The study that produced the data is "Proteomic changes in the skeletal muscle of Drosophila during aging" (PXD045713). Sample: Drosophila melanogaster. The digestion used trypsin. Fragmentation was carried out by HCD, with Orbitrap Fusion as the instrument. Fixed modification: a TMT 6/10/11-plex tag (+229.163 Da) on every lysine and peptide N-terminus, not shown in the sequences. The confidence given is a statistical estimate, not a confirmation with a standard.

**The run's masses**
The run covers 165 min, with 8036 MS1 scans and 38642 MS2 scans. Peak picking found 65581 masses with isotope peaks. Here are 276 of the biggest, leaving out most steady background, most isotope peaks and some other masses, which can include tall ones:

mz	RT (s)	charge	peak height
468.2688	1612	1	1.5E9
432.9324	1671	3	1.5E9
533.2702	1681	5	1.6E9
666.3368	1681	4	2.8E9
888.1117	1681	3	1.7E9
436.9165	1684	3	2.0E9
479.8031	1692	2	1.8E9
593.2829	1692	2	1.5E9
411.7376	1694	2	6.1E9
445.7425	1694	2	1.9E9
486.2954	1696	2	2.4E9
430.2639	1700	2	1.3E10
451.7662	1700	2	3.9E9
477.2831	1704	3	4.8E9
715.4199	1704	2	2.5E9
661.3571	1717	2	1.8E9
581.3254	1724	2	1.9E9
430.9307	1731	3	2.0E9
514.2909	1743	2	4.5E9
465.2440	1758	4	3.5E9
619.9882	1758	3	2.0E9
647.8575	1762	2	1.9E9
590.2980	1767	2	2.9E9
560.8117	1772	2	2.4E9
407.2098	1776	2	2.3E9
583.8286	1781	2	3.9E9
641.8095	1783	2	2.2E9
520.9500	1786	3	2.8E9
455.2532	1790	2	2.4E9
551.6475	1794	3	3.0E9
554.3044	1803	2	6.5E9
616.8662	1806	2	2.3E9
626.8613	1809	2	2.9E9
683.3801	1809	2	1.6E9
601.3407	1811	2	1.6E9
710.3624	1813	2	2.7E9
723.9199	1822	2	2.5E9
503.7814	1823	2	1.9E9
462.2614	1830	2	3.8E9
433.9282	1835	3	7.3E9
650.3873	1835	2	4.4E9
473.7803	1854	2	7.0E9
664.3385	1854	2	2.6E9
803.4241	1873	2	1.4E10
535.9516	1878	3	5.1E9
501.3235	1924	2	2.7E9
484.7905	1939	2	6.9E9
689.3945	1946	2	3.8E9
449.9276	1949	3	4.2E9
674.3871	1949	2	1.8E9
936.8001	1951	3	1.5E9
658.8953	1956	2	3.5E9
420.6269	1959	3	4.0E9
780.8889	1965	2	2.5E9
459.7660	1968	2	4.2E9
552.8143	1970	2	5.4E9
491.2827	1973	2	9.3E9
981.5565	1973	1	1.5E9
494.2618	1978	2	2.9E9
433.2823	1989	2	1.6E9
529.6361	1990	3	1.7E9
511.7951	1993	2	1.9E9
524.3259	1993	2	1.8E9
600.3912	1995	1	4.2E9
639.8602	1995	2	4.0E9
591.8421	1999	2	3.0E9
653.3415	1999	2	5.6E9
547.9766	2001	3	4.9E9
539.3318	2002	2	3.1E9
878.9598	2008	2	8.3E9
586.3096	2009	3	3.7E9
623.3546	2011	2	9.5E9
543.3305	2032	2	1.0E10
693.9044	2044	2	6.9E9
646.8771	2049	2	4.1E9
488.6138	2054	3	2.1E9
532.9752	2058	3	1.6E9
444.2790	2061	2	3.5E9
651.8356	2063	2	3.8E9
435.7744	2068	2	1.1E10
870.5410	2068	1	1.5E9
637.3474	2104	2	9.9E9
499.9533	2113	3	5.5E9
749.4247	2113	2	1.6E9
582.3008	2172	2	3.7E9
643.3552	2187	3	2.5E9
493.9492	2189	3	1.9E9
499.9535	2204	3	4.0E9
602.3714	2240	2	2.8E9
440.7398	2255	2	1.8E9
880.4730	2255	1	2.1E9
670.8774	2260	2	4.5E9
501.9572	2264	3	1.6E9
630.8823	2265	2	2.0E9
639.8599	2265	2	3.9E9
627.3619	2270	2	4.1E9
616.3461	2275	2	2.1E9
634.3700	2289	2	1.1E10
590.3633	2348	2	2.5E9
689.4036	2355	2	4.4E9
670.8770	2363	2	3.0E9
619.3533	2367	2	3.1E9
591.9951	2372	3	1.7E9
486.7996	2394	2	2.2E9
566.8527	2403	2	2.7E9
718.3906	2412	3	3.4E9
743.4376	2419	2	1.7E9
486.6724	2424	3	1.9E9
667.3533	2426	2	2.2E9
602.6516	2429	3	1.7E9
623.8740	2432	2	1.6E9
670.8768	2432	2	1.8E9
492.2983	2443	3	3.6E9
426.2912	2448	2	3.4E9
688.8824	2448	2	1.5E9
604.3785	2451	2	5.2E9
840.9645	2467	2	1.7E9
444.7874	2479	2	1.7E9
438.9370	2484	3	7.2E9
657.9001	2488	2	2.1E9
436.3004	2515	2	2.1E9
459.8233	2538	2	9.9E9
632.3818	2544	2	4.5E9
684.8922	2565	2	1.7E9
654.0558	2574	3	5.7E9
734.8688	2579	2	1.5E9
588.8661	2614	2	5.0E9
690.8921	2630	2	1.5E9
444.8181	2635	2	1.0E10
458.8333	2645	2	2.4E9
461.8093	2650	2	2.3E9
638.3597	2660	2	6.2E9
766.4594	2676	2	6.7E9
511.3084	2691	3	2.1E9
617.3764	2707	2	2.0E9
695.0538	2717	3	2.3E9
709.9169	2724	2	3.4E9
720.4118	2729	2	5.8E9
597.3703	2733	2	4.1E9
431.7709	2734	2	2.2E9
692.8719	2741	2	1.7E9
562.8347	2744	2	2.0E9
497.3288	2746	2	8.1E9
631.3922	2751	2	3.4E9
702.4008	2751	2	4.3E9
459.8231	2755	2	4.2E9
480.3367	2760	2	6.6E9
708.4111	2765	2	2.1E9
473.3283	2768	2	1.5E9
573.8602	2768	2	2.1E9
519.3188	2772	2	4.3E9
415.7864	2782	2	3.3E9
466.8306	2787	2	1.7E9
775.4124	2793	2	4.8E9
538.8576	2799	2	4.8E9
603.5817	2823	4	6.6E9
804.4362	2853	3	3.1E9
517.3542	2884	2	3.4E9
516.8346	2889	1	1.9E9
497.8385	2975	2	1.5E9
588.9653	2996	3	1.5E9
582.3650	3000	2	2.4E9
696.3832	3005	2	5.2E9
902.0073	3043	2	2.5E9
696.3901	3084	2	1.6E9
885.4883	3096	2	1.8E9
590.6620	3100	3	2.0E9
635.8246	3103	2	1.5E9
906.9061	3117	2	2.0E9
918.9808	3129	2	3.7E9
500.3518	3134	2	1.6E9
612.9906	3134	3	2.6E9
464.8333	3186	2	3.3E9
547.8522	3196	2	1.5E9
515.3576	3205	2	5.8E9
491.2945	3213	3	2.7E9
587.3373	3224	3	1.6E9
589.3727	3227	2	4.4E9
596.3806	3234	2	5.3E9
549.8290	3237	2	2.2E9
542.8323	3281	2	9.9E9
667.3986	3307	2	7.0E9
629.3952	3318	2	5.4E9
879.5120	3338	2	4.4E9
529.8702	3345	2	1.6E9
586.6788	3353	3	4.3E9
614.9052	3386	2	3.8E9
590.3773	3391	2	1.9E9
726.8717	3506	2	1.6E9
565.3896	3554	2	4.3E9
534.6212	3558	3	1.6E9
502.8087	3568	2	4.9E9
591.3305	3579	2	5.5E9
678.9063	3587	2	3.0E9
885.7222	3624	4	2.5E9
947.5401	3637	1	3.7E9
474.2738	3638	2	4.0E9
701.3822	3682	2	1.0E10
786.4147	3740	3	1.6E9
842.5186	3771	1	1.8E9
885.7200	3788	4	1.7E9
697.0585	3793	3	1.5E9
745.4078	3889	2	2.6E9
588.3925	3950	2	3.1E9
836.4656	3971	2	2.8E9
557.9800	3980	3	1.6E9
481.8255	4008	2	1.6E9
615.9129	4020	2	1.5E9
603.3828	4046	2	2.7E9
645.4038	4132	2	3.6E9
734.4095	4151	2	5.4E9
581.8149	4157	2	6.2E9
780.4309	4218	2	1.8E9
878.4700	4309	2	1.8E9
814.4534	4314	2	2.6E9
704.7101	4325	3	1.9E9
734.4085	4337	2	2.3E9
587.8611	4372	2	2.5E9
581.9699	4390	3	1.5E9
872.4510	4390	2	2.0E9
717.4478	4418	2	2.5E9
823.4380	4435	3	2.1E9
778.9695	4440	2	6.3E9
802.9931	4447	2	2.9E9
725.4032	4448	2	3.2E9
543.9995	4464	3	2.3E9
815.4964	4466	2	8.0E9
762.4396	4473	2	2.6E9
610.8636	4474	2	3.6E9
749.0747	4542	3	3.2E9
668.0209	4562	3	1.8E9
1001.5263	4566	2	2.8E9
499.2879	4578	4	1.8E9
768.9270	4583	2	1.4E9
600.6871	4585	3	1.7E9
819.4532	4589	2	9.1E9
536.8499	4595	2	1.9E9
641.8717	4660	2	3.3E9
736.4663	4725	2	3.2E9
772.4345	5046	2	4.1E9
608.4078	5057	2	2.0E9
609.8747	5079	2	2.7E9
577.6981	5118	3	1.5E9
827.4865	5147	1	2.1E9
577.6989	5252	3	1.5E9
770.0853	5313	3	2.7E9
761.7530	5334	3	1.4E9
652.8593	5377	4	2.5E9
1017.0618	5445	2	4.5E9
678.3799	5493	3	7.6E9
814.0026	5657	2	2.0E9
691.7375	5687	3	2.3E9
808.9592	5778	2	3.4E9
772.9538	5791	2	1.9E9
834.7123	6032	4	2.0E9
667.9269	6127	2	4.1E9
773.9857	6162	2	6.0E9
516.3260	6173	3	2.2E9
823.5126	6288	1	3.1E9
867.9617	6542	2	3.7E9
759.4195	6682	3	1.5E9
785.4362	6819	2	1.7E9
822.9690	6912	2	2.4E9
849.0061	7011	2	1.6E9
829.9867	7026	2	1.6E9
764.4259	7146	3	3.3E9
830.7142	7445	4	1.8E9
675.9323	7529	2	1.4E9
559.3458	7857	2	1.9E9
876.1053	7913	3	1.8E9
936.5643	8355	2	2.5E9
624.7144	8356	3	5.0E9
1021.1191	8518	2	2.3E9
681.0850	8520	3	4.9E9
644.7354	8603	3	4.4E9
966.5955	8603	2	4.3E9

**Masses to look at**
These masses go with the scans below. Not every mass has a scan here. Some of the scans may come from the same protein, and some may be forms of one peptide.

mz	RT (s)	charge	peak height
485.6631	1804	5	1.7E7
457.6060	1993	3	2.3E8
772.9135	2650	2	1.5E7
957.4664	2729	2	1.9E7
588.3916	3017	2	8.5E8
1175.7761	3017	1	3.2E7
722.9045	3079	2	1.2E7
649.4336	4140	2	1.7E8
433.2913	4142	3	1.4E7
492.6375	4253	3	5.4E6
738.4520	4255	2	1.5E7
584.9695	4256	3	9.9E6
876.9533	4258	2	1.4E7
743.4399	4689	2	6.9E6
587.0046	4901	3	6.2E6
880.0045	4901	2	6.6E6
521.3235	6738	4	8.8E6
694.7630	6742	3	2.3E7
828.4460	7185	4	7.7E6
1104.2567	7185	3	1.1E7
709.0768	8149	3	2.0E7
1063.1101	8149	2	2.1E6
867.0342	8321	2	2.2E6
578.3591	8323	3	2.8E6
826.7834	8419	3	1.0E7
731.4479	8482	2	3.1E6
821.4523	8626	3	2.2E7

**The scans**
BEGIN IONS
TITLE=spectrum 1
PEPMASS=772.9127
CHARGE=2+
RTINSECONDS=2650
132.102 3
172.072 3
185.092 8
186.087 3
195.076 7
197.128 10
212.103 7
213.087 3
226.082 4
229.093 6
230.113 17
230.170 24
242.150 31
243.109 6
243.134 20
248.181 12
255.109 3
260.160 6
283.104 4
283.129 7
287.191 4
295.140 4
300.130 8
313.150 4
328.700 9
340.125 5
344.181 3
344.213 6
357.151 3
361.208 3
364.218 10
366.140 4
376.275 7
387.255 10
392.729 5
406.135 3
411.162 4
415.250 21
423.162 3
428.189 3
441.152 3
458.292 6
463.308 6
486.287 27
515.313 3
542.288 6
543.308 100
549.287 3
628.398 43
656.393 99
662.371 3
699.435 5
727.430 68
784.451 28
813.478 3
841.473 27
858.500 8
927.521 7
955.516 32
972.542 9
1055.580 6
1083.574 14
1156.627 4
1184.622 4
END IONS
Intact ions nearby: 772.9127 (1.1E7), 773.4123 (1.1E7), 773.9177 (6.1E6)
Likeliest peptide: GGAAGIAGGNQTTQL (firm)
Source protein: Protein TAPT1 homolog (CG7218, Q9VED0)
Fragment matches:
* 132.10 = y1
* 172.07 = int. GN
* 186.09 = int. AGG
* 212.10 = int. QT-H2O
* 229.09 = int. GGN
* 230.11 = int. QT
* 230.17 = intact tag
* 242.15 = y2-H2O
* 243.11 = int. NQ
* 243.13 = y2-NH3
* 260.16 = y2
* 287.19 = b1
* 300.13 = int. GNQ
* 344.18 = y3-NH3
* 344.21 = b2
* 357.15 = int. GGNQ
* 361.21 = y3
* 387.26 = a3
* 415.25 = b3
* 458.29 = a4
* 486.29 = b4
* 515.31 = a5
* 543.31 = b5
* 628.40 = a6
* 656.39 = b6
* 699.44 = a7
* 727.43 = b7
* 784.45 = b8
* 813.48 = a9
* 841.47 = b9
* 927.52 = a10
* 955.52 = b10
* 1055.58 = a11
* 1083.57 = b11
* 1156.63 = a12
* 1184.62 = b12

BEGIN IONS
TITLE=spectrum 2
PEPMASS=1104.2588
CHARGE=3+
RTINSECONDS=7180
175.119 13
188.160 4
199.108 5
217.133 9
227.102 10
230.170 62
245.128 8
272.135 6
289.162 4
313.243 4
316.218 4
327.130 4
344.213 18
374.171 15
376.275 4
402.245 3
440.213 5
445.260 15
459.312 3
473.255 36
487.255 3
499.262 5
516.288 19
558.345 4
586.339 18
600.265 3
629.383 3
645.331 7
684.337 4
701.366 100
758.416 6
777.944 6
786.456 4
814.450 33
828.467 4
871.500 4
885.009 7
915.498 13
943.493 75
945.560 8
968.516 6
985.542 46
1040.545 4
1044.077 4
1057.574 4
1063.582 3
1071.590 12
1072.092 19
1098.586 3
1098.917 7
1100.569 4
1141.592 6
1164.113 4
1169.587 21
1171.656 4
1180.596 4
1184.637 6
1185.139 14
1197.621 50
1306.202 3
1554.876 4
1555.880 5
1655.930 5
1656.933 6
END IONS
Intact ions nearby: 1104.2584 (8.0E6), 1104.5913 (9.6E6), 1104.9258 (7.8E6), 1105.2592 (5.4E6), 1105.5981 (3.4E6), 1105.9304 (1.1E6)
Likeliest peptide: NELDLEPEPFELTKPDNLIENLNR (firm)
Source protein: Muscle-specific protein 300 kDa, isoform G (Msp300, M9MRJ4)
Fragment matches:
* 175.12 = y1
* 199.11 = int. EP-CO
* 217.13 = int. PF-CO
* 227.10 = int. EP
* 230.17 = intact tag
* 245.13 = int. PF
* 272.14 = y2-NH3
* 289.16 = y2
* 316.22 = a1
* 327.13 = int. PDN
* 344.21 = b1
* 374.17 = int. EPF
* 402.25 = y3
* 440.21 = int. PDNL
* 445.26 = a2
* 459.31 = int. TK
* 473.26 = b2
* 487.26 = int. PFEL
* 499.26 = y4-NH3
* 516.29 = y4
* 558.35 = a3
* 586.34 = b3
* 600.27 = int. PEPFE
* 645.33 = y5
* 684.34 = b4-NH3
* 701.37 = b4
* 758.42 = y6
* 777.94 = y11(2+)
* 786.46 = a5
* 814.45 = b5
* 828.47 = y12(2+)
* 871.50 = y7
* 885.01 = y13(2+)
* 915.50 = a6
* 943.49 = b6
* 945.56 = int. PFELTK
* 968.52 = y8-NH3
* 985.54 = y8
* 1040.55 = b7
* 1057.57 = b14(2+)
* 1071.59 = y16(2+)
* 1072.09 = y16(2+) M+1
* 1098.59 = precursor-NH3(3+)
* 1098.92 = precursor-NH3(3+) M+1
* 1100.57 = y9
* 1141.59 = a8
* 1169.59 = b8
* 1180.60 = y10-NH3
* 1184.64 = y18(2+)
* 1185.14 = y18(2+) M+1
* 1197.62 = y10
* 1554.88 = y11
* 1555.88 = y11 M+1
* 1655.93 = y12
* 1656.93 = y12 M+1

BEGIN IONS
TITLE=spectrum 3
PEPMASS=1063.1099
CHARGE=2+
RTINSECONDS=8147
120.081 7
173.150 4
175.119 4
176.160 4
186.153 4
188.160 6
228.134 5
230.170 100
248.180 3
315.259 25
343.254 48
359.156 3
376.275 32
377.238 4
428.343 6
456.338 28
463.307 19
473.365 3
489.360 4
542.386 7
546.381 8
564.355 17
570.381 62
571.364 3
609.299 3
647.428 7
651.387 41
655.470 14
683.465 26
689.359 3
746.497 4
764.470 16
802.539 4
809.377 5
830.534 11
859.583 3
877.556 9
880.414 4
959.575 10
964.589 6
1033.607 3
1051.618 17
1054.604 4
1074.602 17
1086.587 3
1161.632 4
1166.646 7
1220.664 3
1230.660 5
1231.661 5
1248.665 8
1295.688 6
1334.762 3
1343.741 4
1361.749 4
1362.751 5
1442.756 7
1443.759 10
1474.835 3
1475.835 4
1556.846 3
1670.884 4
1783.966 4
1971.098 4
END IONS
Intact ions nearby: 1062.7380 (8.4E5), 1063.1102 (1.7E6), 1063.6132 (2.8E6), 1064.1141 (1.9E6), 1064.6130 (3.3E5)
Likeliest peptide: LLNIFEDSSLISTSK (firm)
Source protein: Muscle-specific protein 300 kDa, isoform G (Msp300, M9MRJ4)
Fragment matches:
* 120.08 = Imm-F
* 228.13 = int. LN
* 230.17 = intact tag
* 315.26 = a1
* 343.25 = b1
* 376.28 = y1
* 428.34 = a2
* 456.34 = b2
* 463.31 = y2
* 542.39 = a3
* 564.36 = y3
* 570.38 = b3
* 651.39 = y4
* 655.47 = a4
* 683.47 = b4
* 764.47 = y5
* 802.54 = a5
* 830.53 = b5
* 877.56 = y6
* 959.58 = b6
* 964.59 = y7
* 1033.61 = y8-H2O
* 1051.62 = y8
* 1054.60 = precursor-NH3(2+)
* 1074.60 = b7
* 1161.63 = b8
* 1166.65 = y9
* 1220.66 = a9
* 1230.66 = b9-H2O
* 1231.66 = b9-H2O M+1
* 1248.67 = b9
* 1295.69 = y10
* 1343.74 = b10-H2O
* 1361.75 = b10
* 1362.75 = b10 M+1
* 1442.76 = y11
* 1443.76 = y11 M+1
* 1474.84 = b11
* 1475.84 = b11 M+1

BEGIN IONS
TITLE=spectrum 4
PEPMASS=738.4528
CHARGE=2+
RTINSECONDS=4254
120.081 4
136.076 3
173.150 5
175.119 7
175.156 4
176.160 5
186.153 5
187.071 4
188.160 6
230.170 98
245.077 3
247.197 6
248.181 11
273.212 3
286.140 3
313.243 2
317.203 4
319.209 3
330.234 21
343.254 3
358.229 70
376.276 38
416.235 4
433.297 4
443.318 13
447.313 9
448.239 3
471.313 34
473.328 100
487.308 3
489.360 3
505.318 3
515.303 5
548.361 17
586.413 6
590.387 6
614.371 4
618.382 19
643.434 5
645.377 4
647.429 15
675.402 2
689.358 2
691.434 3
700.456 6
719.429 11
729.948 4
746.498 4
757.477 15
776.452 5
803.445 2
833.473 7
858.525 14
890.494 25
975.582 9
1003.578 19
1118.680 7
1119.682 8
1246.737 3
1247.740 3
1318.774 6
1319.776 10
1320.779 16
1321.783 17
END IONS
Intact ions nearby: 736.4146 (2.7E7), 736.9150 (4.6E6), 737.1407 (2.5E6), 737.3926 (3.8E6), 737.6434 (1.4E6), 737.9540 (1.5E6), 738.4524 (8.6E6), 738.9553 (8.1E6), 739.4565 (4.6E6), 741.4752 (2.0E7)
Likeliest peptide: QIFTGGGLPK (firm)
Source protein: Small ribosomal subunit protein mS29 (mRpS29, Q9W253)
Fragment matches:
* 120.08 = Imm-F
* 230.17 = intact tag
* 330.23 = a1
* 358.23 = b1
* 376.28 = y1
* 443.32 = a2
* 471.31 = b2
* 473.33 = y2
* 586.41 = y3
* 590.39 = a3
* 618.38 = b3
* 643.43 = y4
* 691.43 = a4
* 700.46 = y5
* 719.43 = b4
* 757.48 = y6
* 776.45 = b5
* 833.47 = b6
* 858.53 = y7
* 890.49 = b7
* 975.58 = a8
* 1003.58 = b8
* 1118.68 = y9
* 1119.68 = y9 M+1

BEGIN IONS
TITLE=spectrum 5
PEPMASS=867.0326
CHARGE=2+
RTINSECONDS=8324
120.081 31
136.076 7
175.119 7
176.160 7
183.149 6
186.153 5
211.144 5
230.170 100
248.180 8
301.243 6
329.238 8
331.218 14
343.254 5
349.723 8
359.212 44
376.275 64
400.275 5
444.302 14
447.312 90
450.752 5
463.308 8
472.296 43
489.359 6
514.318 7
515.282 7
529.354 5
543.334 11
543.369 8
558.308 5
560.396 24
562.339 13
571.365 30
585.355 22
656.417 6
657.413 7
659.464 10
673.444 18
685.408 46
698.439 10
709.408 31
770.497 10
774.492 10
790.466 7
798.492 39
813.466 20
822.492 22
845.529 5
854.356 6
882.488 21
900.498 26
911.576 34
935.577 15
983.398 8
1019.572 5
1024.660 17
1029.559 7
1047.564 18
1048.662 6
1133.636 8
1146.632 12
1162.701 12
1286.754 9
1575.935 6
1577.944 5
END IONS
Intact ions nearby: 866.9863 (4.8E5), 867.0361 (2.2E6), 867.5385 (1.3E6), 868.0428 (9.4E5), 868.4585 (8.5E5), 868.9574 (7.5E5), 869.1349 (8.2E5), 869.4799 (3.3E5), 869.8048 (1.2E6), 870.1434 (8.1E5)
Likeliest peptide: ELVNLLIFDAK (firm)
Source protein: Ca[2+] channel Muscle-specific alpha2/delta subunit, isoform A (Ca-Ma2d, Q8IP22)
Fragment matches:
* 120.08 = Imm-F
* 230.17 = intact tag
* 331.22 = a1
* 359.21 = b1
* 376.28 = y1
* 444.30 = a2
* 447.31 = y2
* 472.30 = b2
* 543.37 = a3
* 562.34 = y3
* 571.37 = b3
* 657.41 = a4
* 685.41 = b4
* 709.41 = y4
* 770.50 = a5
* 798.49 = b5
* 822.49 = y5
* 911.58 = b6
* 935.58 = y6
* 1024.66 = b7
* 1048.66 = y7
* 1162.70 = y8
* 1286.75 = b9

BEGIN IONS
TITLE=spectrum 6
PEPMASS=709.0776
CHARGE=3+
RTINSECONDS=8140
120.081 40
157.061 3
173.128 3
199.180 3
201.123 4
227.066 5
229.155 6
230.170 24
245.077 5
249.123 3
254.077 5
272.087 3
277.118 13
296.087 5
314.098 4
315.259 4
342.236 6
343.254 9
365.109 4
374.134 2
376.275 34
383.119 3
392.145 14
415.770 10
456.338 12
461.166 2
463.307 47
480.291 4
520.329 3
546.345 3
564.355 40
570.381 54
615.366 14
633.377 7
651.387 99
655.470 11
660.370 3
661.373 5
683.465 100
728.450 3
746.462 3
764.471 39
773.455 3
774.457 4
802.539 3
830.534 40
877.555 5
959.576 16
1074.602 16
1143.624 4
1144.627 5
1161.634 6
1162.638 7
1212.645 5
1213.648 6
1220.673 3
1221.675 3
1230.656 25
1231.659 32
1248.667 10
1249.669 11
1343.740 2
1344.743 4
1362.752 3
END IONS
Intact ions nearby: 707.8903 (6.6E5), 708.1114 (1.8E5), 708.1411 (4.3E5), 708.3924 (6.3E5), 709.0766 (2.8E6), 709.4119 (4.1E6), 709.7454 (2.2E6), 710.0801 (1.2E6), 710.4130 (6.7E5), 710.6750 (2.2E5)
Same neutral mass as scan 3, at another charge and at about the same time. Shared peaks include that scan's b8, b9, y1, y2, y3, y4, y5 and y6.
Likeliest peptide: LLNIFEDSSLISTSK (firm)
Source protein: Muscle-specific protein 300 kDa, isoform G (Msp300, M9MRJ4)
Fragment matches:
* 120.08 = Imm-F
* 173.13 = int. SL-CO
* 201.12 = int. SL
* 227.07 = int. ED-H2O
* 230.17 = intact tag
* 245.08 = int. ED
* 249.12 = int. FE-CO
* 277.12 = int. FE
* 315.26 = a1
* 343.25 = b1
* 374.13 = int. FED-H2O
* 376.28 = y1
* 392.15 = int. FED
* 456.34 = b2
* 463.31 = y2
* 546.35 = y3-H2O
* 564.36 = y3
* 570.38 = b3
* 633.38 = y4-H2O
* 651.39 = y4
* 655.47 = a4
* 683.47 = b4
* 746.46 = y5-H2O
* 764.47 = y5
* 802.54 = a5
* 830.53 = b5
* 877.56 = y6
* 959.58 = b6
* 1074.60 = b7
* 1143.62 = b8-H2O
* 1144.63 = b8-H2O M+1
* 1161.63 = b8
* 1162.64 = b8 M+1
* 1220.67 = a9
* 1221.68 = a9 M+1
* 1230.66 = b9-H2O
* 1231.66 = b9-H2O M+1
* 1248.67 = b9
* 1249.67 = b9 M+1
* 1343.74 = b10-H2O
* 1344.74 = b10-H2O M+1

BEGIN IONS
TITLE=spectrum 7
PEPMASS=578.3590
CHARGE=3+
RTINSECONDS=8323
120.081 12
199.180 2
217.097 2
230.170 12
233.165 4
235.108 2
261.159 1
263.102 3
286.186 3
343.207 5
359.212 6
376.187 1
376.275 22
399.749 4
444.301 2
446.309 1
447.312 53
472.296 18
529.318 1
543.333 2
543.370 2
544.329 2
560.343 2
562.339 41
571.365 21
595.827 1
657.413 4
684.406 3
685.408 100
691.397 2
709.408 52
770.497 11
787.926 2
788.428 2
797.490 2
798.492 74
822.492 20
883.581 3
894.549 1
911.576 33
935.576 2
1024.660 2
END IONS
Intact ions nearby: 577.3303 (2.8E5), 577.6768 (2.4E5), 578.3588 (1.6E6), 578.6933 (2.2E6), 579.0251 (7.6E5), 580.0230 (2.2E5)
Same neutral mass as scan 5, in a different charge state and at about the same time. The peaks in common include scan 5's b6, b7, y1, y2, y3, y4, y5 and y6.
Likeliest peptide: ELVNLLIFDAK (firm)
Source protein: Ca[2+] channel Muscle-specific alpha2/delta subunit, isoform A (Ca-Ma2d, Q8IP22)
Fragment matches:
* 120.08 = Imm-F
* 230.17 = intact tag
* 233.17 = int. IF-CO
* 235.11 = int. FD-CO
* 261.16 = int. IF
* 263.10 = int. FD
* 359.21 = b1
* 376.19 = int. IFD
* 376.28 = y1
* 444.30 = a2
* 447.31 = y2
* 472.30 = b2
* 543.37 = a3
* 544.33 = y3-H2O
* 562.34 = y3
* 571.37 = b3
* 657.41 = a4
* 685.41 = b4
* 691.40 = y4-H2O
* 709.41 = y4
* 770.50 = a5
* 798.49 = b5
* 822.49 = y5
* 883.58 = a6
* 894.55 = b6-NH3
* 911.58 = b6
* 935.58 = y6
* 1024.66 = b7

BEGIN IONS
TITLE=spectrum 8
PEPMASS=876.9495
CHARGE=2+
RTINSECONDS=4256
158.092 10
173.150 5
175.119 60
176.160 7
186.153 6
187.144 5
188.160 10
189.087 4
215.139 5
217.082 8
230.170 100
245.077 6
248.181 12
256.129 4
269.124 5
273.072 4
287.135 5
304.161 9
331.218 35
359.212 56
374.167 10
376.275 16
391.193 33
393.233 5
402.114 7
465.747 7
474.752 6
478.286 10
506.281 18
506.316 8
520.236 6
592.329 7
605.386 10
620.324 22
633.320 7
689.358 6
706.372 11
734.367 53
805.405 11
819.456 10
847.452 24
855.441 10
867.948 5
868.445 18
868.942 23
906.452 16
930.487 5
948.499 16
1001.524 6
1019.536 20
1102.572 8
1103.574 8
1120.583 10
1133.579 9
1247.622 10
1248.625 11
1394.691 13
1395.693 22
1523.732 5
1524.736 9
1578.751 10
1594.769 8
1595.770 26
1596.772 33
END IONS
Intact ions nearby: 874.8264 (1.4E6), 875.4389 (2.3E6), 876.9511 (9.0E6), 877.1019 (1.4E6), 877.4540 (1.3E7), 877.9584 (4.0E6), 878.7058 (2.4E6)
Likeliest peptide: EFNNLTATLESER (firm)
Source protein: Dementin, isoform H (Dmtn, E1JJ71)
Fragment matches:
* 158.09 = y1-NH3
* 175.12 = y1
* 187.14 = int. LT-CO
* 189.09 = int. ES-CO
* 215.14 = int. LT
* 217.08 = int. ES
* 230.17 = intact tag
* 287.14 = y2-NH3
* 304.16 = y2
* 331.22 = a1
* 359.21 = b1
* 374.17 = y3-NH3
* 391.19 = y3
* 478.29 = a2
* 506.28 = b2
* 520.24 = y4
* 592.33 = a3
* 620.32 = b3
* 633.32 = y5
* 706.37 = a4
* 734.37 = b4
* 805.41 = y7
* 819.46 = a5
* 847.45 = b5
* 867.95 = precursor-H2O(2+)
* 868.45 = precursor-NH3(2+)
* 868.94 = precursor-NH3(2+) M+1
* 906.45 = y8
* 930.49 = b6-H2O
* 948.50 = b6
* 1001.52 = b7-H2O
* 1019.54 = b7
* 1102.57 = b8-H2O
* 1103.57 = b8-H2O M+1
* 1120.58 = b8
* 1133.58 = y10
* 1247.62 = y11
* 1248.63 = y11 M+1
* 1394.69 = y12
* 1395.69 = y12 M+1

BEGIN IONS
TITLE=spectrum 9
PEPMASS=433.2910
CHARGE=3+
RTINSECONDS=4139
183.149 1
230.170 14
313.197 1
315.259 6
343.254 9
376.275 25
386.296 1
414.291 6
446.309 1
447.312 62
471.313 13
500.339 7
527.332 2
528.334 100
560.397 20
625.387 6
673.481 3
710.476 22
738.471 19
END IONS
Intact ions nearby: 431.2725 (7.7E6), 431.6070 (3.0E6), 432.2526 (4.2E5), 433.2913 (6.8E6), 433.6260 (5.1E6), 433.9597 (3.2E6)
Likeliest peptide: IAGGPLIAK (firm)
Source protein: Jitterbug, isoform N (jbug, A0A0B4KFF9)
Fragment matches:
* 230.17 = intact tag
* 315.26 = a1
* 343.25 = b1
* 376.28 = y1
* 386.30 = a2
* 414.29 = b2
* 447.31 = y2
* 471.31 = b3
* 500.34 = a4
* 528.33 = b4
* 560.40 = y3
* 625.39 = b5
* 673.48 = y4
* 710.48 = a6
* 738.47 = b6

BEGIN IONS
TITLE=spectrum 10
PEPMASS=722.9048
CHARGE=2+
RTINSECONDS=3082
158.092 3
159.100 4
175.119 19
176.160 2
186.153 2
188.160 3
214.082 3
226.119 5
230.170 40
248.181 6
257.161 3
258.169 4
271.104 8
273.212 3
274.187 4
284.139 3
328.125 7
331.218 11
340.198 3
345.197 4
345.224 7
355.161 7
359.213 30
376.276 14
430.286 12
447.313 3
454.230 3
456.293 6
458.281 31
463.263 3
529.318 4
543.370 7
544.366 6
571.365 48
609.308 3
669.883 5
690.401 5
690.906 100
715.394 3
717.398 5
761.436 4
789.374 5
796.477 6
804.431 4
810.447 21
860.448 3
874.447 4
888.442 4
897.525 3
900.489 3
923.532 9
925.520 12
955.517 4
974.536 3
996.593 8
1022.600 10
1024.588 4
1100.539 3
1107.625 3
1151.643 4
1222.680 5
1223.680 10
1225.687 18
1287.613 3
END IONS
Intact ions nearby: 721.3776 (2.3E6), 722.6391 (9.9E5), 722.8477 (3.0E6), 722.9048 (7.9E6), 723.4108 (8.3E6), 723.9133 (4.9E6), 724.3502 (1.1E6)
Likeliest peptide: EVLPQEVM(+15.99)VR (firm)
Source protein: Fatty acid synthase (FASN2, M9PB21)
Fragment matches:
* 158.09 = y1-NH3
* 175.12 = y1
* 230.17 = intact tag
* 257.16 = y2-NH3
* 274.19 = y2
* 331.22 = a1
* 355.16 = int. PQE
* 359.21 = b1
* 430.29 = a2
* 454.23 = int. PQEV
* 456.29 = y4-CH4SO
* 458.28 = b2
* 543.37 = a3
* 571.37 = b3
* 690.91 = precursor-CH4SO(2+)
* 796.48 = b5
* 810.45 = y7-CH4SO
* 874.45 = y7
* 897.53 = a6
* 923.53 = y8-CH4SO
* 925.52 = b6
* 996.59 = a7
* 1022.60 = y9-CH4SO
* 1024.59 = b7
* 1107.63 = b8-CH4SO

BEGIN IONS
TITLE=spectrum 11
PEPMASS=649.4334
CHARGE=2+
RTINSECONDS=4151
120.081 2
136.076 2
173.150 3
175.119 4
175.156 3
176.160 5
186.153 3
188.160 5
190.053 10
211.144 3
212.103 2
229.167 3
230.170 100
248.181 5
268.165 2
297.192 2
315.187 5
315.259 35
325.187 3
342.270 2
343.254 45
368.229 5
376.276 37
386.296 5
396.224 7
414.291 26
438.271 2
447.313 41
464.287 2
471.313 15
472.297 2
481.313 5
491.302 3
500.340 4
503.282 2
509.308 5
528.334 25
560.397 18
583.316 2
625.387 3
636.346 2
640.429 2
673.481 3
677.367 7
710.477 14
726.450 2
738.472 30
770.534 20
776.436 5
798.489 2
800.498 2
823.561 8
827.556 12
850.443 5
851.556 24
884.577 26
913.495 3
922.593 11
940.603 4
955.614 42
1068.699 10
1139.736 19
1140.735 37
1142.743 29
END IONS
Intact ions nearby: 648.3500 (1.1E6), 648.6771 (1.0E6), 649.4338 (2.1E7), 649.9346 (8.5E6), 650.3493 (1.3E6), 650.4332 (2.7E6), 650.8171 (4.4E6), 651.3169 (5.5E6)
Same neutral mass as scan 9, in a different charge state and at about the same time. Shared peaks include that scan's b3, b4, b5, b6, y1, y2, y3 and y4.
Likeliest peptide: IAGGPLIAK (firm)
Source protein: Jitterbug, isoform N (jbug, A0A0B4KFF9)
Fragment matches:
* 211.14 = int. PL
* 212.10 = int. GGP
* 230.17 = intact tag
* 268.17 = int. GPL
* 315.26 = a1
* 325.19 = int. GGPL
* 343.25 = b1
* 376.28 = y1
* 386.30 = a2
* 414.29 = b2
* 447.31 = y2
* 471.31 = b3
* 500.34 = a4
* 528.33 = b4
* 560.40 = y3
* 625.39 = b5
* 640.43 = precursor-H2O(2+)
* 673.48 = y4
* 710.48 = a6
* 738.47 = b6
* 770.53 = y5
* 823.56 = a7
* 827.56 = y6
* 851.56 = b7
* 884.58 = y7
* 922.59 = b8
* 955.61 = y8

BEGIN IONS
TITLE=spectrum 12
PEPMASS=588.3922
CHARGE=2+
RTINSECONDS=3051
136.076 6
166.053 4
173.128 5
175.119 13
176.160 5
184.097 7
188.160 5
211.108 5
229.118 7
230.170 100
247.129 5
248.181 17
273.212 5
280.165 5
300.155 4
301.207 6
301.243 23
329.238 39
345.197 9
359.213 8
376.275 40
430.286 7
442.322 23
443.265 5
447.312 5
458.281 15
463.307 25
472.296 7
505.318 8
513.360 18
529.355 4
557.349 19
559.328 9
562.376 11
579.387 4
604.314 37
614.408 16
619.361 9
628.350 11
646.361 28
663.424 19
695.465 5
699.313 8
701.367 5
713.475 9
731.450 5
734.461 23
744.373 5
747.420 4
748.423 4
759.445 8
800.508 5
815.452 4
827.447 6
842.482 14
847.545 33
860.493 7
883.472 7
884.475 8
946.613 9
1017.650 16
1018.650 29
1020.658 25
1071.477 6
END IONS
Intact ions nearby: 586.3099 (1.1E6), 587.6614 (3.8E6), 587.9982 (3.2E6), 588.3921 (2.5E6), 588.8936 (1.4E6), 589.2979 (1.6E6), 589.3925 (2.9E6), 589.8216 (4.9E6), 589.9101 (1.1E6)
Likeliest peptide: VLATVSK (firm)
Source protein: V-type proton ATPase subunit a (Vha100-2, Q9VE75)
Fragment matches:
* 230.17 = intact tag
* 301.24 = a1
* 329.24 = b1
* 376.28 = y1
* 442.32 = b2
* 463.31 = y2
* 513.36 = b3
* 562.38 = y3
* 579.39 = precursor-H2O(2+)
* 614.41 = b4
* 663.42 = y4
* 695.47 = b5-H2O
* 713.48 = b5
* 734.46 = y5
* 800.51 = b6
* 847.55 = y6

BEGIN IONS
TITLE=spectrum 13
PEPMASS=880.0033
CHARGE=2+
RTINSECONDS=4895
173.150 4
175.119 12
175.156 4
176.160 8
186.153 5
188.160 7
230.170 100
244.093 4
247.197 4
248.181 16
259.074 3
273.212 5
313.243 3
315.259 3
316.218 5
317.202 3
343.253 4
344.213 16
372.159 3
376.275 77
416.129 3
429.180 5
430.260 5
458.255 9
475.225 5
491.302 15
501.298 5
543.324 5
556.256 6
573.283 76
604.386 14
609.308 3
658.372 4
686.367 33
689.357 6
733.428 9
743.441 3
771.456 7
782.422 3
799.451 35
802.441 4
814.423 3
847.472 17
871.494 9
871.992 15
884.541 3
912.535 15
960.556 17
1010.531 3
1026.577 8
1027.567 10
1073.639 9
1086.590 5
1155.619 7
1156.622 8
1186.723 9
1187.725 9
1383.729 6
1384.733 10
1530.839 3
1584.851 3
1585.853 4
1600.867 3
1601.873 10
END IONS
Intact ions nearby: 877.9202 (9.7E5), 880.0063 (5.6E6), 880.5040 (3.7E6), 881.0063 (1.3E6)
Likeliest peptide: NNDLLLNELDK (firm)
Source protein: Golgi microtubule-associated protein, isoform D (Gmap, A0A4D6K5M0)
Fragment matches:
* 230.17 = intact tag
* 244.09 = int. NE
* 316.22 = a1
* 344.21 = b1
* 376.28 = y1
* 430.26 = a2
* 458.26 = b2
* 491.30 = y2
* 556.26 = b3-NH3
* 573.28 = b3
* 604.39 = y3
* 658.37 = a4
* 686.37 = b4
* 733.43 = y4
* 771.46 = a5
* 782.42 = b5-NH3
* 799.45 = b5
* 847.47 = y5
* 871.49 = precursor-NH3(2+)
* 871.99 = precursor-NH3(2+) M+1
* 884.54 = a6
* 912.54 = b6
* 960.56 = y6
* 1026.58 = b7
* 1073.64 = y7
* 1155.62 = b8
* 1156.62 = b8 M+1
* 1186.72 = y8
* 1187.73 = y8 M+1
* 1383.73 = b10
* 1384.73 = b10 M+1

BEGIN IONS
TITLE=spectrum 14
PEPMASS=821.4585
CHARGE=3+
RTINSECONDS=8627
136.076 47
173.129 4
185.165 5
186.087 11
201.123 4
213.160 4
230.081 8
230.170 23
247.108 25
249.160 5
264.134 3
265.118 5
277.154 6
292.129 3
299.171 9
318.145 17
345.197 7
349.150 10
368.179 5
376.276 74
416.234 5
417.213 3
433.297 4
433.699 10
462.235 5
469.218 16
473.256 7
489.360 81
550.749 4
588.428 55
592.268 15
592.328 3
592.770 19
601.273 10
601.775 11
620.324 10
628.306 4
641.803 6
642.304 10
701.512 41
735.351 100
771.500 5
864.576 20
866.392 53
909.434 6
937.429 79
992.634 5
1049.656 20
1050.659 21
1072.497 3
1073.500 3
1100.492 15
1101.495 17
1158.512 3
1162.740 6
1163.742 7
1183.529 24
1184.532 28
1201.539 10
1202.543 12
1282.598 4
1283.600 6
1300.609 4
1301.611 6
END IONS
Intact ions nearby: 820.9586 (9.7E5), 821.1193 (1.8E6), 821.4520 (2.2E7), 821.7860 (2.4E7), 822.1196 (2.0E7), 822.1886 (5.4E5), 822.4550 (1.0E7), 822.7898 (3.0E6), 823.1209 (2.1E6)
Likeliest peptide: DAGFDMAYTVLGQYLVLK (good)
Source protein: Barrier-to-autointegration factor (baf, Q9VLU0)
Fragment matches:
* 136.08 = Imm-Y
* 173.13 = int. TV-CO
* 185.17 = int. VL-CO
* 186.09 = int. GQ
* 201.12 = int. TV
* 213.16 = int. VL
* 230.17 = intact tag
* 247.11 = int. YT-H2O
* 249.16 = int. YL-CO
* 264.13 = int. QY-CO
* 265.12 = int. YT
* 277.15 = int. YL
* 292.13 = int. QY
* 299.17 = int. LGQ
* 345.20 = b1
* 349.15 = int. GQY
* 376.28 = y1
* 416.23 = b2
* 462.24 = int. LGQY
* 473.26 = b3
* 489.36 = y2
* 588.43 = y3
* 592.33 = a4
* 620.32 = b4
* 701.51 = y4
* 735.35 = b5
* 864.58 = y5
* 866.39 = b6
* 909.43 = a7
* 937.43 = b7
* 992.63 = y6
* 1049.66 = y7
* 1050.66 = y7 M+1
* 1072.50 = a8
* 1073.50 = a8 M+1
* 1100.49 = b8
* 1101.50 = b8 M+1
* 1162.74 = y8
* 1163.74 = y8 M+1
* 1183.53 = b9-H2O
* 1184.53 = b9-H2O M+1
* 1201.54 = b9
* 1202.54 = b9 M+1
* 1282.60 = b10-H2O
* 1300.61 = b10
* 1301.61 = b10 M+1

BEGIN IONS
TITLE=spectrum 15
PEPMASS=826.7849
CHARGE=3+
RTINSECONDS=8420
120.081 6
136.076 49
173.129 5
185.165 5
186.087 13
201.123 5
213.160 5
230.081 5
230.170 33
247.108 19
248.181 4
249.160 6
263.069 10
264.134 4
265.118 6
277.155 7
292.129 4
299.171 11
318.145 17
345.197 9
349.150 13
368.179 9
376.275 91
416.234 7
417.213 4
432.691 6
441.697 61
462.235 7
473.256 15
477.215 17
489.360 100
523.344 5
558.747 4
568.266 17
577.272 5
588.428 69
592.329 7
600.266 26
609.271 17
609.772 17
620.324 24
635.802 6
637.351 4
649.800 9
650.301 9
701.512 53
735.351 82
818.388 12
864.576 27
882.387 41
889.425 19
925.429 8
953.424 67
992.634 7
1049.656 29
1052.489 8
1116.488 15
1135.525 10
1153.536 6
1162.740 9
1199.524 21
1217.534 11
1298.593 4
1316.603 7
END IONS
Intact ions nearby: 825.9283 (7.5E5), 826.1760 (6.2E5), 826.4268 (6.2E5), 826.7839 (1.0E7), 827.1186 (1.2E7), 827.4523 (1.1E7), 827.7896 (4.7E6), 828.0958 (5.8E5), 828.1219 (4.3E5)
Against scan 14, this peptide measures about 15.98 Da heavier. Shared peaks include that scan's y1, y2, y3, y4, y5, y6, y7 and y8. Shifted by that mass: that scan's b6 to 882.39, b7 to 953.42, b8 to 1116.49, b9 to 1217.53, b10 to 1316.60.
Likeliest peptide: DAGFDM(+15.99)AYTVLGQYLVLK (firm)
Source protein: Barrier-to-autointegration factor (baf, Q9VLU0)
Fragment matches:
* 120.08 = Imm-F
* 136.08 = Imm-Y
* 173.13 = int. TV-CO
* 185.17 = int. VL-CO
* 186.09 = int. GQ
* 201.12 = int. TV
* 213.16 = int. VL
* 230.17 = intact tag
* 247.11 = int. YT-H2O
* 249.16 = int. YL-CO
* 263.07 = int. DM(+15.99)
* 264.13 = int. QY-CO
* 265.12 = int. YT
* 277.16 = int. YL
* 292.13 = int. QY
* 299.17 = int. LGQ
* 345.20 = b1
* 349.15 = int. GQY
* 376.28 = y1
* 416.23 = b2
* 462.24 = int. LGQY
* 473.26 = b3
* 489.36 = y2
* 588.43 = y3
* 592.33 = a4
* 620.32 = b4
* 701.51 = y4
* 735.35 = b5
* 818.39 = b6-CH4SO
* 864.58 = y5
* 882.39 = b6
* 889.43 = b7-CH4SO
* 925.43 = a7
* 953.42 = b7
* 992.63 = y6
* 1049.66 = y7
* 1052.49 = b8-CH4SO
* 1116.49 = b8
* 1153.54 = b9-CH4SO
* 1162.74 = y8
* 1199.52 = b9-H2O
* 1217.53 = b9
* 1298.59 = b10-H2O
* 1316.60 = b10

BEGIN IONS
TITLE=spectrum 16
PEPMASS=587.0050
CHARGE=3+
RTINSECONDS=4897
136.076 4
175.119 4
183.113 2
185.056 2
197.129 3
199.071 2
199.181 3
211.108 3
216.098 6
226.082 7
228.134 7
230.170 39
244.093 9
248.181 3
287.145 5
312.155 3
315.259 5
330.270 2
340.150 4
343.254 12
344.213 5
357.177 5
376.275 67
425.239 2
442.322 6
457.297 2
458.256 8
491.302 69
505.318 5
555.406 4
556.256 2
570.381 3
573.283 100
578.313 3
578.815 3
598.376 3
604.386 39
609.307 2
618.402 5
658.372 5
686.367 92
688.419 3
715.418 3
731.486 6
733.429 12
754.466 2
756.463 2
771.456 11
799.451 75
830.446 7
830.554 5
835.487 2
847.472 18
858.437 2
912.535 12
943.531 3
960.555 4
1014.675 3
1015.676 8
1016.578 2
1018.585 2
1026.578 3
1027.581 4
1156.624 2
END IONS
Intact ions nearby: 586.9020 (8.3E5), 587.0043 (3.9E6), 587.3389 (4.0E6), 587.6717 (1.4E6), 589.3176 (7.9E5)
The same neutral mass as scan 13, at another charge and at about the same time. Shared peaks include scan 13's b6, b7, y1, y2, y3, y4, y5 and y6.
Likeliest peptide: NNDLLLNELDK (firm)
Source protein: Golgi microtubule-associated protein, isoform D (Gmap, A0A4D6K5M0)
Fragment matches:
* 216.10 = int. NE-CO
* 226.08 = int. NE-H2O
* 228.13 = int. LN
* 230.17 = intact tag
* 244.09 = int. NE
* 344.21 = b1
* 357.18 = int. LNE
* 376.28 = y1
* 458.26 = b2
* 491.30 = y2
* 556.26 = b3-NH3
* 573.28 = b3
* 604.39 = y3
* 658.37 = a4
* 686.37 = b4
* 715.42 = y4-H2O
* 733.43 = y4
* 771.46 = a5
* 799.45 = b5
* 830.45 = y5-NH3
* 847.47 = y5
* 912.54 = b6
* 943.53 = y6-NH3
* 960.56 = y6
* 1026.58 = b7
* 1027.58 = b7 M+1

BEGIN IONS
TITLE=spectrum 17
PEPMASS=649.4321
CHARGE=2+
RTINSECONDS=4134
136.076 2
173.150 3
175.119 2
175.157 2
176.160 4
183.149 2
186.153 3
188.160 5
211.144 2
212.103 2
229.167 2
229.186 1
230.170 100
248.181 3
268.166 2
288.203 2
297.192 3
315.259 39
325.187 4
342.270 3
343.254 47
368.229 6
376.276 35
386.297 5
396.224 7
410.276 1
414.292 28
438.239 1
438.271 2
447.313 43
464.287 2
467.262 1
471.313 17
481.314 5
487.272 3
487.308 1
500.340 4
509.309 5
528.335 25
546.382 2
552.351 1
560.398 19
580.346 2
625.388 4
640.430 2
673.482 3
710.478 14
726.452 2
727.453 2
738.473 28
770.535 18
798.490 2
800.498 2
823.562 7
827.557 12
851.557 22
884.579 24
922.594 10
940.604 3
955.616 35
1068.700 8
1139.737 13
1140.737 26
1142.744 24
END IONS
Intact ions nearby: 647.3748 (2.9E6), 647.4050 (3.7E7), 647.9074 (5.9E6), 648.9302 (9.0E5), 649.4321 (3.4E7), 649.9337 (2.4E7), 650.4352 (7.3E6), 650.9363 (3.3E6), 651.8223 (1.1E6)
Same neutral mass as scan 9, in a different charge state and at about the same time. Recurring here: that scan's b3, b4, b5, b6, y1, y2, y3 and y4.
Likeliest peptide: IAGGPLIAK (firm)
Source protein: Jitterbug, isoform N (jbug, A0A0B4KFF9)
Fragment matches:
* 183.15 = int. PL-CO
* 211.14 = int. PL
* 212.10 = int. GGP
* 230.17 = intact tag
* 268.17 = int. GPL
* 315.26 = a1
* 325.19 = int. GGPL
* 343.25 = b1
* 376.28 = y1
* 386.30 = a2
* 414.29 = b2
* 447.31 = y2
* 471.31 = b3
* 500.34 = a4
* 528.34 = b4
* 560.40 = y3
* 625.39 = b5
* 640.43 = precursor-H2O(2+)
* 673.48 = y4
* 710.48 = a6
* 738.47 = b6
* 770.54 = y5
* 823.56 = a7
* 827.56 = y6
* 851.56 = b7
* 884.58 = y7
* 922.59 = b8
* 955.62 = y8

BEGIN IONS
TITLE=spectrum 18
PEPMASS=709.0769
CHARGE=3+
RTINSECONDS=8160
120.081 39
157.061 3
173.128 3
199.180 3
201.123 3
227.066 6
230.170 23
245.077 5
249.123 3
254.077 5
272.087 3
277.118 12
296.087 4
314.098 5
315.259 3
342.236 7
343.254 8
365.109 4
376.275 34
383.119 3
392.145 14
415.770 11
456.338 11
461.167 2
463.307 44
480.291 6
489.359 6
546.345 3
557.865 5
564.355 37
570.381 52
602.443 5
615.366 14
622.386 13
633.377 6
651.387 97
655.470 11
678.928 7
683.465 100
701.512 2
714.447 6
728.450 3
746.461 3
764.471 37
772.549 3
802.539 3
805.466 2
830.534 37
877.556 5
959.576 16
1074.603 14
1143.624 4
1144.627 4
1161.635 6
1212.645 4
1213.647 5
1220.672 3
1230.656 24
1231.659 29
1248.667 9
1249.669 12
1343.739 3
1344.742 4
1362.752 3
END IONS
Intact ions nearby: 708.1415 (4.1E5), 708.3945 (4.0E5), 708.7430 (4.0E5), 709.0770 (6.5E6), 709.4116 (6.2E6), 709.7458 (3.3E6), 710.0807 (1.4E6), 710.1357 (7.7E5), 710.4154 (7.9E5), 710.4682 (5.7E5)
Same precursor as scan 6 and at about the same time. The peaks in common include scan 6's b8, b9, y1, y2, y3, y4, y5 and y6.
Likeliest peptide: LLNIFEDSSLISTSK (firm)
Source protein: Muscle-specific protein 300 kDa, isoform G (Msp300, M9MRJ4)
Fragment matches:
* 120.08 = Imm-F
* 173.13 = int. SL-CO
* 201.12 = int. SL
* 227.07 = int. ED-H2O
* 230.17 = intact tag
* 245.08 = int. ED
* 249.12 = int. FE-CO
* 277.12 = int. FE
* 315.26 = a1
* 343.25 = b1
* 376.28 = y1
* 392.15 = int. FED
* 456.34 = b2
* 463.31 = y2
* 546.35 = y3-H2O
* 564.36 = y3
* 570.38 = b3
* 633.38 = y4-H2O
* 651.39 = y4
* 655.47 = a4
* 683.47 = b4
* 746.46 = y5-H2O
* 764.47 = y5
* 802.54 = a5
* 830.53 = b5
* 877.56 = y6
* 959.58 = b6
* 1074.60 = b7
* 1143.62 = b8-H2O
* 1144.63 = b8-H2O M+1
* 1161.64 = b8
* 1220.67 = a9
* 1230.66 = b9-H2O
* 1231.66 = b9-H2O M+1
* 1248.67 = b9
* 1249.67 = b9 M+1
* 1343.74 = b10-H2O
* 1344.74 = b10-H2O M+1

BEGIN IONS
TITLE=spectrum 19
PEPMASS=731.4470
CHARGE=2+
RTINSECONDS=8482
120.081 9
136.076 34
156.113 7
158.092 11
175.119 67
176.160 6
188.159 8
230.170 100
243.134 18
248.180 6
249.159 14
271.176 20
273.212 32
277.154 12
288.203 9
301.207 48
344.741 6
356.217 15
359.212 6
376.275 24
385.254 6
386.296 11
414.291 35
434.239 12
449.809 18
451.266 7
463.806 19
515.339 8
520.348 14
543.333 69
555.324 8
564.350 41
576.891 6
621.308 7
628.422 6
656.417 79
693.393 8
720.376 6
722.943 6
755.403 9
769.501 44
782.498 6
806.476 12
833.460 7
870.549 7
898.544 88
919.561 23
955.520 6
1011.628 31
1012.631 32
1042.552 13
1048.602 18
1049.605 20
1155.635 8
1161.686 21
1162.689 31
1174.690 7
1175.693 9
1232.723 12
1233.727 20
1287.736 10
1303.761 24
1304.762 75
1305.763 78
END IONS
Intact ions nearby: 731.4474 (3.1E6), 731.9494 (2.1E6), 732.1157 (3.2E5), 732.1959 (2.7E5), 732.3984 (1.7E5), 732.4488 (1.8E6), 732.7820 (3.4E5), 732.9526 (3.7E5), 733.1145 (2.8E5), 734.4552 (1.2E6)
Likeliest peptide: ALELIELYLR (firm)
Source protein: Protein tudor (tud, P25823)
Fragment matches:
* 136.08 = Imm-Y
* 158.09 = y1-NH3
* 175.12 = y1
* 230.17 = intact tag
* 243.13 = int. LE
* 249.16 = int. LY-CO
* 271.18 = y2-NH3
* 273.21 = a1
* 277.15 = int. LY
* 288.20 = y2
* 301.21 = b1
* 356.22 = int. LEL
* 386.30 = a2
* 414.29 = b2
* 434.24 = y3-NH3
* 451.27 = y3
* 515.34 = a3
* 543.33 = b3
* 564.35 = y4
* 628.42 = a4
* 656.42 = b4
* 693.39 = y5
* 769.50 = b5
* 806.48 = y6
* 870.55 = a6
* 898.54 = b6
* 919.56 = y7
* 1011.63 = b7
* 1012.63 = b7 M+1
* 1048.60 = y8
* 1049.61 = y8 M+1
* 1161.69 = y9
* 1174.69 = b8
* 1175.69 = b8 M+1

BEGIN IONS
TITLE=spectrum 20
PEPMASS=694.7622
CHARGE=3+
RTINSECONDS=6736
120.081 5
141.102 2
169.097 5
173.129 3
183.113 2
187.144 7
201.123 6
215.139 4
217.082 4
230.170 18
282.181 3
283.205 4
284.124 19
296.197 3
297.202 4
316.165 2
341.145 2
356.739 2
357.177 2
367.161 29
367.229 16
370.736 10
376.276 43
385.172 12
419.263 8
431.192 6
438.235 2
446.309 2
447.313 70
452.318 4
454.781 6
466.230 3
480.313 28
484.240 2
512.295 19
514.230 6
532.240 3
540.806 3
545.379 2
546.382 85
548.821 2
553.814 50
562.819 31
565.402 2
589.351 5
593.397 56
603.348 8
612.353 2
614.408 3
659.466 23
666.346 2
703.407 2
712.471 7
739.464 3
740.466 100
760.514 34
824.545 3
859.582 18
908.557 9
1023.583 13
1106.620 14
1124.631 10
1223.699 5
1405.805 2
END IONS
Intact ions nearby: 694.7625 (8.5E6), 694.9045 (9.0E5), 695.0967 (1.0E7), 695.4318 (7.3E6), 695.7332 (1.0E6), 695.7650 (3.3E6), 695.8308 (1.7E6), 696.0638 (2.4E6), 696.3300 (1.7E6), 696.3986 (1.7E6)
Likeliest peptide: HIIFPADTVVTIVAK (firm)
Source protein: Ataxin-2 homolog (Atx2, Q8SWR8)
Fragment matches:
* 120.08 = Imm-F
* 141.10 = int. PA-CO
* 169.10 = int. PA
* 173.13 = int. TV-CO
* 183.11 = int. TV-H2O
* 187.14 = int. TI-CO
* 201.12 = int. TV
* 215.14 = int. TI
* 217.08 = int. DT
* 230.17 = intact tag
* 284.12 = int. PAD
* 297.20 = b3(2+)
* 316.17 = int. FPA
* 367.23 = b1
* 370.74 = b4(2+)
* 376.28 = y1
* 385.17 = int. PADT
* 419.26 = b5(2+)
* 431.19 = int. FPAD
* 447.31 = y2
* 452.32 = a2
* 454.78 = b6(2+)
* 480.31 = b2
* 484.24 = int. PADTV
* 512.30 = b7(2+)
* 546.38 = y3
* 553.81 = b8-H2O(2+)
* 562.82 = b8(2+)
* 565.40 = a3
* 593.40 = b3
* 603.35 = b9-H2O(2+)
* 612.35 = b9(2+)
* 659.47 = y4
* 703.41 = b11-H2O(2+)
* 712.47 = a4
* 740.47 = b4
* 760.51 = y5
* 859.58 = y6
* 908.56 = b6
* 1023.58 = b7
* 1106.62 = b8-H2O
* 1124.63 = b8
* 1223.70 = b9
* 1405.81 = b11-H2O

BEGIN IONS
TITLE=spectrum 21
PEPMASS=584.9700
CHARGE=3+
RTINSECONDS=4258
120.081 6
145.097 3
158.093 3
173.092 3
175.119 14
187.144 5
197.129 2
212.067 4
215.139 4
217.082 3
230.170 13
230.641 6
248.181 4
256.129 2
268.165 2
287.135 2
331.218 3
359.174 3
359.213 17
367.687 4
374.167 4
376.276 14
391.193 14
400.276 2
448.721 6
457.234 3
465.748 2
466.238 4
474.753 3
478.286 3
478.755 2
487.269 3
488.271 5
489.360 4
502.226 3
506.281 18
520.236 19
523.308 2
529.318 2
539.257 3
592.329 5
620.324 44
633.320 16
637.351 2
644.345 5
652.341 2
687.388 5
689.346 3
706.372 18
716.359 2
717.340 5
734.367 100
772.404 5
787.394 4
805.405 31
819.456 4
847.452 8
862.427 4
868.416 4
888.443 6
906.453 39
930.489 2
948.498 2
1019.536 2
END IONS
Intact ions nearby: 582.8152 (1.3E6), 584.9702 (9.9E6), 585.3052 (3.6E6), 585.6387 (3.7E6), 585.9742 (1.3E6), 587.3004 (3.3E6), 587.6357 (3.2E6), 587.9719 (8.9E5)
Same neutral mass as scan 8, at another charge and at about the same time. Shared peaks include that scan's b6, b7, y1, y3, y4, y5, y7 and y8.
Likeliest peptide: EFNNLTATLESER (firm)
Source protein: Dementin, isoform H (Dmtn, E1JJ71)
Fragment matches:
* 120.08 = Imm-F
* 145.10 = int. TA-CO
* 158.09 = y1-NH3
* 173.09 = int. TA
* 175.12 = y1
* 187.14 = int. LT-CO
* 197.13 = int. LT-H2O
* 215.14 = int. LT
* 217.08 = int. ES
* 230.17 = intact tag
* 287.14 = y2-NH3
* 331.22 = a1
* 359.17 = y6-NH3(2+)
* 359.21 = b1
* 367.69 = y6(2+)
* 374.17 = y3-NH3
* 391.19 = y3
* 478.29 = a2
* 488.27 = b2-H2O
* 502.23 = y4-H2O
* 506.28 = b2
* 520.24 = y4
* 592.33 = a3
* 620.32 = b3
* 633.32 = y5
* 706.37 = a4
* 716.36 = b4-H2O
* 717.34 = b4-NH3
* 734.37 = b4
* 787.39 = y7-H2O
* 805.41 = y7
* 819.46 = a5
* 847.45 = b5
* 888.44 = y8-H2O
* 906.45 = y8
* 930.49 = b6-H2O
* 948.50 = b6
* 1019.54 = b7

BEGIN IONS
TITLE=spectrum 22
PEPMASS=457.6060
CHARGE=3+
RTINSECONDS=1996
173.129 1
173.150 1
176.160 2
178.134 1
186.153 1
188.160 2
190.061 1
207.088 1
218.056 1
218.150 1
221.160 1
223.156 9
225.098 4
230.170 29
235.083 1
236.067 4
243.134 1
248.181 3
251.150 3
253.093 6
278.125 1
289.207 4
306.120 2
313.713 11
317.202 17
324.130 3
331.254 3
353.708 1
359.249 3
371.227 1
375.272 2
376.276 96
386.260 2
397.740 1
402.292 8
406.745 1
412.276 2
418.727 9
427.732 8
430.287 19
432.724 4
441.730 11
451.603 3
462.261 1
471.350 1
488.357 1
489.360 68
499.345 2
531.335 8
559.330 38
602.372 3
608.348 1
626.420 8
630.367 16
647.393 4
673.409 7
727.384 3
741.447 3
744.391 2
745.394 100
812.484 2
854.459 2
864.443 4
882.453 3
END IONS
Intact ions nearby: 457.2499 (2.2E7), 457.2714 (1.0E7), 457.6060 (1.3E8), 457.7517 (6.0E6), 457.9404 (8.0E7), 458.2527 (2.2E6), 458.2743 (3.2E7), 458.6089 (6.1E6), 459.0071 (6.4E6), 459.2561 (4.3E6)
Likeliest peptide: SIEADHIK (firm)
Source protein: Jitterbug, isoform N (jbug, A0A0B4KFF9)
Fragment matches:
* 223.16 = int. HI-CO
* 225.10 = int. DH-CO
* 230.17 = intact tag
* 243.13 = int. IE
* 251.15 = int. HI
* 253.09 = int. DH
* 289.21 = a1
* 313.71 = y3(2+)
* 317.20 = b1
* 324.13 = int. ADH
* 359.25 = y1-NH3
* 371.23 = y4(2+)
* 376.28 = y1
* 397.74 = y5-H2O(2+)
* 402.29 = a2
* 406.75 = y5(2+)
* 412.28 = b2-H2O
* 430.29 = b2
* 432.72 = b6-H2O(2+)
* 441.73 = b6(2+)
* 451.60 = precursor-H2O(3+)
* 462.26 = y6-H2O(2+)
* 471.35 = y2-H2O
* 489.36 = y2
* 531.34 = a3
* 559.33 = b3
* 602.37 = a4
* 626.42 = y3
* 630.37 = b4
* 727.38 = b5-H2O
* 741.45 = y4
* 745.39 = b5
* 812.48 = y5
* 854.46 = a6
* 864.44 = b6-H2O
* 882.45 = b6

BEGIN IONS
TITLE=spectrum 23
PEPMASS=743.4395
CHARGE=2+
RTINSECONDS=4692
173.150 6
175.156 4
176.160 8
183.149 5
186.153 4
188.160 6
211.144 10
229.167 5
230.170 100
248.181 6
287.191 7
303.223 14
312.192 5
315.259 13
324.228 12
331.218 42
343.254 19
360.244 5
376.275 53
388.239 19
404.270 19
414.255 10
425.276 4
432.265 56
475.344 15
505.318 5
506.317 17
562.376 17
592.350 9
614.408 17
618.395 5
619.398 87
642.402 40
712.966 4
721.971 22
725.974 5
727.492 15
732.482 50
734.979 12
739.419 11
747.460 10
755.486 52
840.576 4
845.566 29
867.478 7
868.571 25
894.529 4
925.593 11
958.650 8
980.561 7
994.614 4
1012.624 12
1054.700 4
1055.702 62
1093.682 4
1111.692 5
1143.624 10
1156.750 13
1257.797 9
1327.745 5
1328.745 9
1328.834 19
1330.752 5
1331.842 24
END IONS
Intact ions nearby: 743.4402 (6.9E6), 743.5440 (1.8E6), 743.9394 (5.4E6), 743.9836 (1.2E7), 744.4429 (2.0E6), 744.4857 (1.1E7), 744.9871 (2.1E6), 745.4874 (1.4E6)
Likeliest peptide: IYLQFSEK (firm)
Source protein: Protein tudor (tud, P25823)
Fragment matches:
* 230.17 = intact tag
* 315.26 = a1
* 343.25 = b1
* 376.28 = y1
* 505.32 = y2
* 506.32 = b2
* 592.35 = y3
* 619.40 = b3
* 739.42 = y4
* 747.46 = b4
* 867.48 = y5
* 894.53 = b5
* 980.56 = y6
* 1143.62 = y7
Likely interfering peptide: TTPLLIGSVK, charge 2, m/z 743.98; its peaks: b2 432.27, y2 475.34, y3 562.38, b4 642.40, y5 732.48, b5 755.49, y6 845.57, b6 868.57, b7 925.59, y7 958.65, b8 1012.62, y8 1055.70, b9 1111.69, y9 1156.75

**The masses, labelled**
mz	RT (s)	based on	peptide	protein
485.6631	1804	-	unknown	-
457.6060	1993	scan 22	SIEADHIK	jbug
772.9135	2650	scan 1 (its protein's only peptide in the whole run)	GGAAGIAGGNQTTQL	CG7218 (rests on one peptide)
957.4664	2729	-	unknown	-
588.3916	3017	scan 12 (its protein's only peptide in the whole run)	VLATVSK	Vha100-2 (rests on one peptide)
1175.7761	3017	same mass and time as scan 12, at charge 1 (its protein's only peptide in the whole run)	VLATVSK	Vha100-2 (rests on one peptide)
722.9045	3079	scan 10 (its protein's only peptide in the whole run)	EVLPQEVM(+15.99)VR	FASN2 (rests on one peptide)
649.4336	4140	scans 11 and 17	IAGGPLIAK	jbug
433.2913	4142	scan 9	IAGGPLIAK	jbug
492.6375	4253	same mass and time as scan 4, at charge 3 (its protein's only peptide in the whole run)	QIFTGGGLPK	mRpS29 (rests on one peptide)
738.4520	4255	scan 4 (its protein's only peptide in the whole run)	QIFTGGGLPK	mRpS29 (rests on one peptide)
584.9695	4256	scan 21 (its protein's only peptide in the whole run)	EFNNLTATLESER	Dmtn (rests on one peptide)
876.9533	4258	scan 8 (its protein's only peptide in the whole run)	EFNNLTATLESER	Dmtn (rests on one peptide)
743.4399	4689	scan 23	IYLQFSEK	tud
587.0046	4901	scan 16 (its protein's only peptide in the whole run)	NNDLLLNELDK	Gmap (rests on one peptide)
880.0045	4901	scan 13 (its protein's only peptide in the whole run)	NNDLLLNELDK	Gmap (rests on one peptide)
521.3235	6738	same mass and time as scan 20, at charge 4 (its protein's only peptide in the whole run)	HIIFPADTVVTIVAK	Atx2 (rests on one peptide)
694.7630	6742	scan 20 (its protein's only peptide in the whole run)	HIIFPADTVVTIVAK	Atx2 (rests on one peptide)
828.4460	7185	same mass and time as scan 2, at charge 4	NELDLEPEPFELTKPDNLIENLNR	Msp300
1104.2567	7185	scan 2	NELDLEPEPFELTKPDNLIENLNR	Msp300
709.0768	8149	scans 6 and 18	LLNIFEDSSLISTSK	Msp300
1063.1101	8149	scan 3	LLNIFEDSSLISTSK	Msp300
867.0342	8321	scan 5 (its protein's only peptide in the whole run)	ELVNLLIFDAK	Ca-Ma2d (rests on one peptide)
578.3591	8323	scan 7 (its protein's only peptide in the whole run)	ELVNLLIFDAK	Ca-Ma2d (rests on one peptide)
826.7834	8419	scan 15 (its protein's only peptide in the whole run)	DAGFDM(+15.99)AYTVLGQYLVLK	baf (rests on one peptide)
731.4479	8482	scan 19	ALELIELYLR	tud
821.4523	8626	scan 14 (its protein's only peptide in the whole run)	DAGFDMAYTVLGQYLVLK	baf (rests on one peptide)

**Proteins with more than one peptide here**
- Scans 2, 3, 6 and 18: 2 peptides of Muscle-specific protein 300 kDa, isoform G (Msp300, M9MRJ4). These scans cover residues 2607-2621 and 8902-8925 of its 13540 residues.
- Scans 9, 11, 17 and 22: 2 peptides of Jitterbug, isoform N (jbug, A0A0B4KFF9). These scans cover residues 129-136 and 1290-1298 of its 2990 residues.
- Scans 19 and 23: 2 peptides of Protein tudor (tud, P25823). These scans cover residues 1820-1829 and 1994-2001 of its 2515 residues.